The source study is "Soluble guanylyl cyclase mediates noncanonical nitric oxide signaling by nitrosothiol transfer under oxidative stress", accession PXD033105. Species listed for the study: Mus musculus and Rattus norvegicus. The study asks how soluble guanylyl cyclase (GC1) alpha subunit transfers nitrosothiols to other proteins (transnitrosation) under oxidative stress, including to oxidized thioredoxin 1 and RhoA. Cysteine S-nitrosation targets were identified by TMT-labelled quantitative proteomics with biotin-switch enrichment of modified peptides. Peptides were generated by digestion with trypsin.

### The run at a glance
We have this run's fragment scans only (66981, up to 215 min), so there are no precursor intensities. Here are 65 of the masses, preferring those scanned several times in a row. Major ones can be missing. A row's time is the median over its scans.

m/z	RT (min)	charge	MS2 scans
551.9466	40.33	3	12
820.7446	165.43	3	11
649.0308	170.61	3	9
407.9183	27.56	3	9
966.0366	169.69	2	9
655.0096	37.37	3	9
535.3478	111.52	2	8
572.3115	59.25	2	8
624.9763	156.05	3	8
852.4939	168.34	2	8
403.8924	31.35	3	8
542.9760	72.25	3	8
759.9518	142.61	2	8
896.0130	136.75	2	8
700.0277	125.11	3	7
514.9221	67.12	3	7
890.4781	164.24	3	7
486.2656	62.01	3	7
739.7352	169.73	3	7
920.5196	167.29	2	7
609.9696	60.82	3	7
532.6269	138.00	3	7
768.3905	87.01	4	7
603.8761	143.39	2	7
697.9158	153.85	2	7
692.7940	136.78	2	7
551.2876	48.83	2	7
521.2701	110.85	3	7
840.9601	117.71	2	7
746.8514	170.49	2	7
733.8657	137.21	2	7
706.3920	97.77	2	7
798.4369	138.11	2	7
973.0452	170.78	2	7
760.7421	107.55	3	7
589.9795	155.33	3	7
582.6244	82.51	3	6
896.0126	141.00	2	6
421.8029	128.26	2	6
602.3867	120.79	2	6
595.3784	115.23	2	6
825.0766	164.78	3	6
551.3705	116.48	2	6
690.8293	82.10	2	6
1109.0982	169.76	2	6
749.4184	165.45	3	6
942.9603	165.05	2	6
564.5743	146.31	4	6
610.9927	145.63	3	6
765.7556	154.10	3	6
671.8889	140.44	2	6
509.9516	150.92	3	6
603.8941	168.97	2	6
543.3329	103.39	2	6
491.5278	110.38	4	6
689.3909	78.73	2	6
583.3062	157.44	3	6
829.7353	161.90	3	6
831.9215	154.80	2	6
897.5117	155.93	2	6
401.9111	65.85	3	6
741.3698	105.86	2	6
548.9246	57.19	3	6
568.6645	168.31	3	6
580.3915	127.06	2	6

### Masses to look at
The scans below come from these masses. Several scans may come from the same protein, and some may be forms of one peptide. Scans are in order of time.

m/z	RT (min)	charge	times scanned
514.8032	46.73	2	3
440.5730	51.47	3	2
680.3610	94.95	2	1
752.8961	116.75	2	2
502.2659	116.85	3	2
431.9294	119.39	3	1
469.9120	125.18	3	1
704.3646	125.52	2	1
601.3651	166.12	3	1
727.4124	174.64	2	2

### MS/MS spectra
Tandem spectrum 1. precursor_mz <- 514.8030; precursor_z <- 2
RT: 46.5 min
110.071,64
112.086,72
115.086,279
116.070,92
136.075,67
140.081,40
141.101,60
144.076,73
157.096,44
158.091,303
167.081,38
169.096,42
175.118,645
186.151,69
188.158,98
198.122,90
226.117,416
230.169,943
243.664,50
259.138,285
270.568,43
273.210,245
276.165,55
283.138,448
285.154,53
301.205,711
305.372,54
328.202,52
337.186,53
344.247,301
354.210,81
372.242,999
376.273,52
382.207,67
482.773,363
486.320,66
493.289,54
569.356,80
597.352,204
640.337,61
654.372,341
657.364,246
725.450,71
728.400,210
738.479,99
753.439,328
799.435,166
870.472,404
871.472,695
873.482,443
Peaks accounted for:
mz,ion
175.118,y1 +R
276.165,y2 +T
657.364,y6
728.400,y7 +A
301.205,b1 +[TMT6plex]-A
372.242,b2 +A
597.352,b4 +PQ
654.372,b5 +G
753.439,b6 +V
158.091,y1-NH3
259.138,y2-NH3
640.337,y6-NH3
273.210,a1
344.247,a2
569.356,a4
725.450,a6
141.101,AP-CO internal
157.096,GV internal
169.096,AP internal
198.122,PQ-CO internal
226.117,PQ internal
283.138,PQG internal
285.154,QGV internal
382.207,PQGV internal
112.086,immonium R-NH3
230.169,tag ion
Interpretation: [TMT6plex]-AAPQGVTR
Confidence: 99%
Protein: La ribonucleoprotein 4 (Larp4, A0A8I6A7G2, Rattus norvegicus)

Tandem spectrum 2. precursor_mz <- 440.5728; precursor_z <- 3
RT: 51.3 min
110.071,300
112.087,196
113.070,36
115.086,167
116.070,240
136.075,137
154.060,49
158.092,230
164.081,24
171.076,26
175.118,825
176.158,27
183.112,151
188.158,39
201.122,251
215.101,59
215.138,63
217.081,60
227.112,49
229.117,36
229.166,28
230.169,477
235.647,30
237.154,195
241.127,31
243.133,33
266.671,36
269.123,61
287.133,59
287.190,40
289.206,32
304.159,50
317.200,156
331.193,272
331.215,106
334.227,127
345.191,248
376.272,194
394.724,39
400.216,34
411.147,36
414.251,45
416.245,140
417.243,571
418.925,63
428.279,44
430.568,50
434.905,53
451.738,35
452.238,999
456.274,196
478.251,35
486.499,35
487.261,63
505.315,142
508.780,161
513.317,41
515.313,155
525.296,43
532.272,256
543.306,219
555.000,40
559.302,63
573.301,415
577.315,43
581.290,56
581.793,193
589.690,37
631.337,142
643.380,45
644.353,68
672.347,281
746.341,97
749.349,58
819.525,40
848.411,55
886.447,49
Peaks accounted for:
mz,ion
175.118,y1 +R
304.159,y2 +E
417.243,y3 +L
532.272,y4 +D
631.337,y5 +V
317.200,b1 +[TMT6plex]-S
237.154,b2^2+ +R
345.191,b4^2+ +SE
394.724,b5^2+ +V
452.238,b6^2+ +D
508.780,b7^2+ +L
573.301,b8^2+ +E
158.092,y1-NH3
287.133,y2-NH3
400.216,y3-NH3
456.274,b2-NH3
543.306,b3-NH3
672.347,b4-NH3
886.447,b6-NH3
289.206,a1
201.122,EV-CO internal
215.101,VD internal
215.138,LE-CO internal
217.081,SE internal
229.117,EV internal
243.133,LE internal
112.087,immonium R-NH3
230.169,tag ion
Interpretation: [TMT6plex]-SRSEVDLER
Confidence: 99%
Protein: GMP reductase 1 (Gmpr, Q9Z244, Rattus norvegicus)

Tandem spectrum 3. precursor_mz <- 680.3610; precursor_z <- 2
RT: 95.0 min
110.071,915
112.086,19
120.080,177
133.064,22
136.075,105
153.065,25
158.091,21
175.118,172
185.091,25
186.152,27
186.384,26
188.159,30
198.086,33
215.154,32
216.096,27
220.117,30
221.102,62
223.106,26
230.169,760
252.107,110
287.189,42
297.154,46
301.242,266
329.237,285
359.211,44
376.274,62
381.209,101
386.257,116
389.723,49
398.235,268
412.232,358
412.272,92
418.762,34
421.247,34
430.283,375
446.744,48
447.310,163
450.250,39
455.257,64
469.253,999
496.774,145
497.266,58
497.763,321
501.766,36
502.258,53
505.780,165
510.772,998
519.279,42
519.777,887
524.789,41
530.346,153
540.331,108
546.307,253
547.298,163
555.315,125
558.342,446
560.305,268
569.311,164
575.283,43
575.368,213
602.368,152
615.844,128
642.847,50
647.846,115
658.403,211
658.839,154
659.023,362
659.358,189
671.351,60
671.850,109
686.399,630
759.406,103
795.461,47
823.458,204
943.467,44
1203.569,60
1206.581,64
Peaks accounted for:
mz,ion
223.106,y2 +FG
329.237,b1 +[TMT6plex]-V
430.283,b2 +T
558.342,b3 +Q
686.399,b4 +Q
823.458,b5 +H
412.232,b5^2+
469.253,b6^2+ +N
519.777,b7^2+ +T
569.311,b8^2+ +V
642.847,b9^2+ +F
412.272,b2-H2O
540.331,b3-H2O
510.772,b7-H2O^2+
560.305,b8-H2O^2+
301.242,a1
530.346,a3
658.403,a4
795.461,a5
671.351,prec-H2O^2+
671.850,prec-NH3^2+
198.086,NT-H2O internal
216.096,NT internal
252.107,HN internal
110.071,immonium H
120.080,immonium F
230.169,tag ion
Interpretation: [TMT6plex]-VTQQHNTVFG
Confidence: 99%
Protein: GMP reductase 1 (Gmpr, Q9Z244, Rattus norvegicus)

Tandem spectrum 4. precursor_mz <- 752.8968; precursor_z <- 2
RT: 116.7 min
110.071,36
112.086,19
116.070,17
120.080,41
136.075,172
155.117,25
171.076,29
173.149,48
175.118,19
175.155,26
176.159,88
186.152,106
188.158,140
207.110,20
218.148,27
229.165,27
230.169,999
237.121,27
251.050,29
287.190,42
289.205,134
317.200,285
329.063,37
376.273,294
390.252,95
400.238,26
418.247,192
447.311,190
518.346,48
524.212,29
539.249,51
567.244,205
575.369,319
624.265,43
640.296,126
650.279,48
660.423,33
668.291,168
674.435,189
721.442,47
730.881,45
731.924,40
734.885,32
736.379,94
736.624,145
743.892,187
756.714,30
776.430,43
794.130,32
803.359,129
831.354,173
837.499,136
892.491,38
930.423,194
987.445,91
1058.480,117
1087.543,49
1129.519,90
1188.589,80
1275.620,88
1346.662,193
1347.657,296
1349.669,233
Peaks accounted for:
mz,ion
376.273,y1 +K[TMT6plex]
447.311,y2 +A
518.346,y3 +A
575.369,y4 +G
674.435,y5 +V
837.499,y6 +Y
1087.543,y8 +C[Methylthio]T
1188.589,y9 +T
317.200,b1 +[TMT6plex]-S
418.247,b2 +T
567.244,b3 +C[Methylthio]
668.291,b4 +T
831.354,b5 +Y
930.423,b6 +V
987.445,b7 +G
1058.480,b8 +A
1129.519,b9 +A
400.238,b2-H2O
650.279,b4-H2O
289.205,a1
390.252,a2
539.249,a3
640.296,a4
803.359,a5
743.892,prec-H2O^2+
251.050,TC[Methylthio] internal
136.075,immonium Y
230.169,tag ion
Interpretation: [TMT6plex]-STC[Methylthio]TYVGAAK[TMT6plex]
Confidence: 99%
Protein: GMP reductase 1 (Gmpr, Q9Z244, Rattus norvegicus) (or a close relative)

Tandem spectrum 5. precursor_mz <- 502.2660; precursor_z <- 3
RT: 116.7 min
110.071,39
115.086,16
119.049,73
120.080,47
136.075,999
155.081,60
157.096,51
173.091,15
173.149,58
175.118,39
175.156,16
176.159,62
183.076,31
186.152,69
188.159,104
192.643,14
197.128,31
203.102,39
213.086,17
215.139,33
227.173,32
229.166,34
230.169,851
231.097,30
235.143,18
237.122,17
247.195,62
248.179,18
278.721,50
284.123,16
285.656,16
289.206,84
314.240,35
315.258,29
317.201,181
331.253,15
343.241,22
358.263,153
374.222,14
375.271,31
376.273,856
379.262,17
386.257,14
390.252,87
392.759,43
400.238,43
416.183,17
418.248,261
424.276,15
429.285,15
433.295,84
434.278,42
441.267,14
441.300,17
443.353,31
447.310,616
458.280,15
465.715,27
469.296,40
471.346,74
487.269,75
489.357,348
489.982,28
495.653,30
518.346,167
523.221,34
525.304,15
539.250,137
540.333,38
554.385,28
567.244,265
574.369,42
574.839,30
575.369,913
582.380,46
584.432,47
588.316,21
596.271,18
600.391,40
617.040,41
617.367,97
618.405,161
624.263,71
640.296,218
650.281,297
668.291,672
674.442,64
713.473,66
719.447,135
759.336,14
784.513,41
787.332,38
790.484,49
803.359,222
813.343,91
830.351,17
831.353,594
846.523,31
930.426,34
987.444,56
Same neutral mass as scan 4, at another charge and at about the same time. The peaks in common include that scan's b5, b6, b7, y1, y2, y3, y4 and y5.
Peaks accounted for:
mz,ion
376.273,y1 +K[TMT6plex]
447.310,y2 +A
518.346,y3 +A
575.369,y4 +G
674.442,y5 +V
317.201,b1 +[TMT6plex]-S
418.248,b2 +T
567.244,b3 +C[Methylthio]
668.291,b4 +T
831.353,b5 +Y
930.426,b6 +V
987.444,b7 +G
358.263,y1-H2O
400.238,b2-H2O
650.281,b4-H2O
813.343,b5-H2O
289.206,a1
390.252,a2
539.250,a3
640.296,a4
803.359,a5
157.096,VG internal
136.075,immonium Y
230.169,tag ion
Interpretation: [TMT6plex]-STC[Methylthio]TYVGAAK[TMT6plex]
Confidence: 99%
Protein: GMP reductase 1 (Gmpr, Q9Z244, Rattus norvegicus) (or a close relative)

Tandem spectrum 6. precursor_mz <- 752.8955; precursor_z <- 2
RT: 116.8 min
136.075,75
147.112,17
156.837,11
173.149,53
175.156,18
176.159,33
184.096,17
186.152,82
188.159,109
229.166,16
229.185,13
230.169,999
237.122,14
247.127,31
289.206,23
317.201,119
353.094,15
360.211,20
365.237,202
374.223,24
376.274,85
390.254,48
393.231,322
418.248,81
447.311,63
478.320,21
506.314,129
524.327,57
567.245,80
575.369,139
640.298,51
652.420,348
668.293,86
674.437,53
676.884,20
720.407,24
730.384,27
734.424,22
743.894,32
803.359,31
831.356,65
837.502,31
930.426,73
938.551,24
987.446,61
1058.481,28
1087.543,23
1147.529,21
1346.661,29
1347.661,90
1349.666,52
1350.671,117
The same neutral mass as scan 5, at another charge and at about the same time. Shared peaks include scan 5's b4, b5, b6, b7, y1, y2, y4 and y5.
Peaks accounted for:
mz,ion
376.274,y1 +K[TMT6plex]
447.311,y2 +A
575.369,y4 +GA
674.437,y5 +V
837.502,y6 +Y
938.551,y7 +T
1087.543,y8 +C[Methylthio]
317.201,b1 +[TMT6plex]-S
418.248,b2 +T
567.245,b3 +C[Methylthio]
668.293,b4 +T
831.356,b5 +Y
930.426,b6 +V
987.446,b7 +G
1058.481,b8 +A
289.206,a1
390.254,a2
640.298,a4
803.359,a5
743.894,prec-H2O^2+
136.075,immonium Y
230.169,tag ion
Interpretation: [TMT6plex]-STC[Methylthio]TYVGAAK[TMT6plex]
Confidence: 99%
Protein: GMP reductase 1 (Gmpr, Q9Z244, Rattus norvegicus) (or a close relative)

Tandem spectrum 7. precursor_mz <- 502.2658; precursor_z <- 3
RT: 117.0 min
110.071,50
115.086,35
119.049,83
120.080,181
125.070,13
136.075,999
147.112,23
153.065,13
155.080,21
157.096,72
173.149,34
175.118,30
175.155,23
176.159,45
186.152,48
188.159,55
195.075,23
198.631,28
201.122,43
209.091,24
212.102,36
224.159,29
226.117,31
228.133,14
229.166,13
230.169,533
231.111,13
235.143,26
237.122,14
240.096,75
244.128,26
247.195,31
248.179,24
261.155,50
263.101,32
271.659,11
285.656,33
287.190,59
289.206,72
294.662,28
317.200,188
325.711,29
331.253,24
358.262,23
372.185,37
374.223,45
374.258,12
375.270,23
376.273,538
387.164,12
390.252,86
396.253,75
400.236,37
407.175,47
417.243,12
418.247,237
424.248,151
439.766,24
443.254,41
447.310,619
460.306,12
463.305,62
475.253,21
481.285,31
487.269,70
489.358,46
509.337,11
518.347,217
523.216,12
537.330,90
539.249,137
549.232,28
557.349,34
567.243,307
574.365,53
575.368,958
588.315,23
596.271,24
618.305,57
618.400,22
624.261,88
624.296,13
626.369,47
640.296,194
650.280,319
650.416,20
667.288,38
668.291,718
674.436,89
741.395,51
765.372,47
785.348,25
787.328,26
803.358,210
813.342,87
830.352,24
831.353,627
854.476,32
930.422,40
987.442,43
The same precursor as scan 5 and at about the same time. Shared peaks include scan 5's b5, b6, b7, y1, y2, y3, y4 and y5.
Peaks accounted for:
mz,ion
376.273,y1 +K[TMT6plex]
447.310,y2 +A
224.159,y2^2+
518.347,y3 +A
575.368,y4 +G
674.436,y5 +V
317.200,b1 +[TMT6plex]-S
418.247,b2 +T
567.243,b3 +C[Methylthio]
668.291,b4 +T
831.353,b5 +Y
930.422,b6 +V
987.442,b7 +G
358.262,y1-H2O
400.236,b2-H2O
549.232,b3-H2O
650.280,b4-H2O
813.342,b5-H2O
289.206,a1
390.252,a2
539.249,a3
640.296,a4
803.358,a5
157.096,VG internal
228.133,VGA internal
136.075,immonium Y
230.169,tag ion
Interpretation: [TMT6plex]-STC[Methylthio]TYVGAAK[TMT6plex]
Confidence: 99%
Protein: GMP reductase 1 (Gmpr, Q9Z244, Rattus norvegicus) (or a close relative)

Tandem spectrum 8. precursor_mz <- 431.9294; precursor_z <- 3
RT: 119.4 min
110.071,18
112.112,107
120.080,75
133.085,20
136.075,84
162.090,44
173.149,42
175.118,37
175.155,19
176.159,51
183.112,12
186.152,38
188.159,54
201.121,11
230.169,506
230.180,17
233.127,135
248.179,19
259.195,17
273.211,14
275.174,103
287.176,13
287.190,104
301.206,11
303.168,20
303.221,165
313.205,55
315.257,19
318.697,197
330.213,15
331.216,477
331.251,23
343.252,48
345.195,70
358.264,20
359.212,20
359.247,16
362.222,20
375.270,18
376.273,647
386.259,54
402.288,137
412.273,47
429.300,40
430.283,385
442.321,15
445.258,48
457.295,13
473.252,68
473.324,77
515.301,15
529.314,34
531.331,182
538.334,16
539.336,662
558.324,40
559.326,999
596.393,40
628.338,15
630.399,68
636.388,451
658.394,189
Peaks accounted for:
mz,ion
376.273,y1 +K[TMT6plex]
539.336,y2 +Y
636.388,y3 +P
318.697,y3^2+
331.216,b1 +[TMT6plex]-T
430.283,b2 +V
559.326,b3 +E
658.394,b4 +V
358.264,y1-H2O
359.247,y1-NH3
412.273,b2-H2O
303.221,a1
402.288,a2
531.331,a3
630.399,a4
136.075,immonium Y
230.169,tag ion
Interpretation: [TMT6plex]-TVEVPYK[TMT6plex]
Confidence: 98%
Protein: GMP reductase 1 (Gmpr, Q9Z244, Rattus norvegicus)

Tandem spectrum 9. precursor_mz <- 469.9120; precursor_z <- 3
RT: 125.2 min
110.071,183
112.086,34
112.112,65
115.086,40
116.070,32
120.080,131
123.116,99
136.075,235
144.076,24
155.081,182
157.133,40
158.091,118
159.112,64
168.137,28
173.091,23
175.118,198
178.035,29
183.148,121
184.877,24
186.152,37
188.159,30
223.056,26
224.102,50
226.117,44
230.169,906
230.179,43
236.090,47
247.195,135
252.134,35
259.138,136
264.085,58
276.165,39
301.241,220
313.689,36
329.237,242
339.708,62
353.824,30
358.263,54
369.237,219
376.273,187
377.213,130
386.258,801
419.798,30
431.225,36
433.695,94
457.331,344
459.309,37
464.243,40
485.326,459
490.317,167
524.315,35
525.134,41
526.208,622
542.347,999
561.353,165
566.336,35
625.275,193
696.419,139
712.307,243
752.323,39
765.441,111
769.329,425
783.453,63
Peaks accounted for:
mz,ion
175.118,y1 +R
276.165,y2 +T
377.213,y3 +T
526.208,y4 +C[Methylthio]
625.275,y5 +V
712.307,y6 +S
769.329,y7 +G
433.695,y8^2+ +P
329.237,b1 +[TMT6plex]-V
386.258,b2 +G
485.326,b3 +V
542.347,b4 +G
696.419,b6 +PG
783.453,b7 +S
158.091,y1-NH3
259.138,y2-NH3
765.441,b7-H2O
301.241,a1
358.263,a2
457.331,a3
155.081,GP internal
112.086,immonium R-NH3
230.169,tag ion
Interpretation: [TMT6plex]-VGVGPGSVC[Methylthio]TTR
Confidence: 99%
Protein: GMP reductase 1 (Gmpr, Q9Z244, Rattus norvegicus)

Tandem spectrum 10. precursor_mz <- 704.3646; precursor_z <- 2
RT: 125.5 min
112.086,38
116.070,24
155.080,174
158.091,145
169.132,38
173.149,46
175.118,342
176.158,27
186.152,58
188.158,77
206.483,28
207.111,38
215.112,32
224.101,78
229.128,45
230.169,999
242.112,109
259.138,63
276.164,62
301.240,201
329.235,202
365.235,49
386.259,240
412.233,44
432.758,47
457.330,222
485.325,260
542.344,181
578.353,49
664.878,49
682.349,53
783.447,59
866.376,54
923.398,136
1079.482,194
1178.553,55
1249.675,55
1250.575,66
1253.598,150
The same neutral mass as scan 9, in a different charge state and at about the same time. The peaks in common include that scan's b1, b2, b3, b4, b7, y1 and y2.
Peaks accounted for:
mz,ion
175.118,y1 +R
276.164,y2 +T
866.376,y8
923.398,y9 +G
1079.482,y11 +GV
329.235,b1 +[TMT6plex]-V
386.259,b2 +G
485.325,b3 +V
542.344,b4 +G
783.447,b7 +PGS
158.091,y1-NH3
259.138,y2-NH3
301.240,a1
457.330,a3
155.080,GP internal
224.101,PGS-H2O internal
242.112,PGS internal
112.086,immonium R-NH3
230.169,tag ion
Interpretation: [TMT6plex]-VGVGPGSVC[Methylthio]TTR
Confidence: 99%
Protein: GMP reductase 1 (Gmpr, Q9Z244, Rattus norvegicus)

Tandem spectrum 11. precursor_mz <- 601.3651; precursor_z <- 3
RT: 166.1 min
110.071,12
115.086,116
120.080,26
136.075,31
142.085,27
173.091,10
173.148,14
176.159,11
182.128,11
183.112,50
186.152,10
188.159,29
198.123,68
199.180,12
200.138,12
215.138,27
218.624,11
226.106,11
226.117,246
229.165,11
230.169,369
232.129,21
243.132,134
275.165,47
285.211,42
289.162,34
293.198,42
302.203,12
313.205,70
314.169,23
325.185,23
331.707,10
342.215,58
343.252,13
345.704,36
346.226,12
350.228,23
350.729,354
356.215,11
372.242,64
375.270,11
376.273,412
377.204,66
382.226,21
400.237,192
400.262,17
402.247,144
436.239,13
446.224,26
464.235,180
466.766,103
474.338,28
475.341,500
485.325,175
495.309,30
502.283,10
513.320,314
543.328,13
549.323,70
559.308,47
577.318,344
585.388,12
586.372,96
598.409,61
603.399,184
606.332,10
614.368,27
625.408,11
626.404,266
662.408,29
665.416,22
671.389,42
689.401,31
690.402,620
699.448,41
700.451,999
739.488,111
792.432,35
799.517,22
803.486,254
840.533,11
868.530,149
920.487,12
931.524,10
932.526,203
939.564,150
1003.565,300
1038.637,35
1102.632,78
Peaks accounted for:
mz,ion
376.273,y1 +K[TMT6plex]
475.341,y2 +V
603.399,y3 +Q
302.203,y3^2+
700.451,y4 +P
350.729,y4^2+
799.517,y5 +V
400.262,y5^2+
377.204,b1 +[TMT6plex]-M[Oxidation]
464.235,b2 +S
577.318,b3 +L
690.402,b4 +I
803.486,b5 +L
932.526,b6 +E
1003.565,b7 +A
1102.632,b8 +V
585.388,y3-H2O
586.372,y3-NH3
342.215,y4-NH3^2+
400.237,b2-CH4SO
446.224,b2-H2O
513.320,b3-CH4SO
559.308,b3-H2O
626.404,b4-CH4SO
739.488,b5-CH4SO
868.530,b6-CH4SO
939.564,b7-CH4SO
1038.637,b8-CH4SO
436.239,a2
549.323,a3
662.408,a4
198.123,PQ-CO internal
215.138,LE-CO internal
226.117,PQ internal
243.132,LE internal
314.169,LEA internal
325.185,VPQ internal
356.215,ILE internal
230.169,tag ion
Interpretation: [TMT6plex]-M[Oxidation]SLILEAVPQVK[TMT6plex]
Confidence: 99%
Protein: GMP reductase 1 (Gmpr, Q9Z244, Rattus norvegicus)

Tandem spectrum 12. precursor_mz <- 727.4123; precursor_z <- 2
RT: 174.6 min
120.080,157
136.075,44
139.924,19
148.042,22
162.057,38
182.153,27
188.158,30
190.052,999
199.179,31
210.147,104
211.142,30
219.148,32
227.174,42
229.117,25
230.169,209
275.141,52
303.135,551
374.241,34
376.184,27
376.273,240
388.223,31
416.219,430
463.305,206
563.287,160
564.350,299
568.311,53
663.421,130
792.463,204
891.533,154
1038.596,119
Peaks accounted for:
mz,ion
376.273,y1 +K[TMT6plex]
463.305,y2 +S
564.350,y3 +T
663.421,y4 +V
792.463,y5 +E
891.533,y6 +V
1038.596,y7 +F
190.052,b1 +[Acetyl]-M[Oxidation]
303.135,b2 +L
416.219,b3 +L
563.287,b4 +F
162.057,a1
275.141,a2
388.223,a3
199.179,LL-CO internal
227.174,LL internal
229.117,VE internal
374.241,LLF internal
376.184,FVE internal
120.080,immonium F
230.169,tag ion
Interpretation: [Acetyl]-M[Oxidation]LLFVEVTSK[TMT6plex]
Confidence: 99%
Protein: La ribonucleoprotein 4 (Larp4, A0A8I6A7G2, Rattus norvegicus)

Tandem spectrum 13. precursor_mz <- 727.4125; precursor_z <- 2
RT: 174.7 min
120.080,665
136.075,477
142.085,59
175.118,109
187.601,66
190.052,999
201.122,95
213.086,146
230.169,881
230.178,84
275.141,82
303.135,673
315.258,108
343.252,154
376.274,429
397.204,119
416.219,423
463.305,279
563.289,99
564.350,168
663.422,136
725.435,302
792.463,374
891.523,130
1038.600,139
The same precursor as scan 12 and at about the same time. Shared peaks include scan 12's b4, y1, y2, y3, y4, y5, y6 and y7.
Peaks accounted for:
mz,ion
376.274,y1 +K[TMT6plex]
463.305,y2 +S
564.350,y3 +T
663.422,y4 +V
792.463,y5 +E
891.523,y6 +V
1038.600,y7 +F
190.052,b1 +[Acetyl]-M[Oxidation]
303.135,b2 +L
416.219,b3 +L
563.289,b4 +F
275.141,a2
201.122,VT internal
120.080,immonium F
230.169,tag ion
Interpretation: [Acetyl]-M[Oxidation]LLFVEVTSK[TMT6plex]
Confidence: 99%
Protein: La ribonucleoprotein 4 (Larp4, A0A8I6A7G2, Rattus norvegicus)

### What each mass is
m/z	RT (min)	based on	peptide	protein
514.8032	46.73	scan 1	[TMT6plex]-AAPQGVTR	Larp4
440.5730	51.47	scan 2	[TMT6plex]-SRSEVDLER	Gmpr
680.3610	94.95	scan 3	[TMT6plex]-VTQQHNTVFG	Gmpr
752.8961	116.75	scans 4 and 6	[TMT6plex]-STC[Methylthio]TYVGAAK[TMT6plex]	Gmpr (or a close relative)
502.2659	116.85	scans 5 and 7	[TMT6plex]-STC[Methylthio]TYVGAAK[TMT6plex]	Gmpr (or a close relative)
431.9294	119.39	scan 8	[TMT6plex]-TVEVPYK[TMT6plex]	Gmpr
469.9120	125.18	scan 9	[TMT6plex]-VGVGPGSVC[Methylthio]TTR	Gmpr
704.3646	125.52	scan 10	[TMT6plex]-VGVGPGSVC[Methylthio]TTR	Gmpr
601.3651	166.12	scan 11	[TMT6plex]-M[Oxidation]SLILEAVPQVK[TMT6plex]	Gmpr
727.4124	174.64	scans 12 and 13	[Acetyl]-M[Oxidation]LLFVEVTSK[TMT6plex]	Larp4

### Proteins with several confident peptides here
- Scans 1, 12 and 13: 2 peptides of La ribonucleoprotein 4 (Larp4, A0A8I6A7G2, Rattus norvegicus). These scans cover residues 1-10 and 701-708 of its 722 residues.
- Scans 2, 3, 4, 5, 6, 7, 8, 9, 10 and 11: 6 peptides of GMP reductase 1 (Gmpr, Q9Z244, Rattus norvegicus). These scans cover residues 26-34, 113-124, 178-189, 292-298, 314-323 and 336-345 of its 345 residues. 1 of the peptides could also come from a close relative.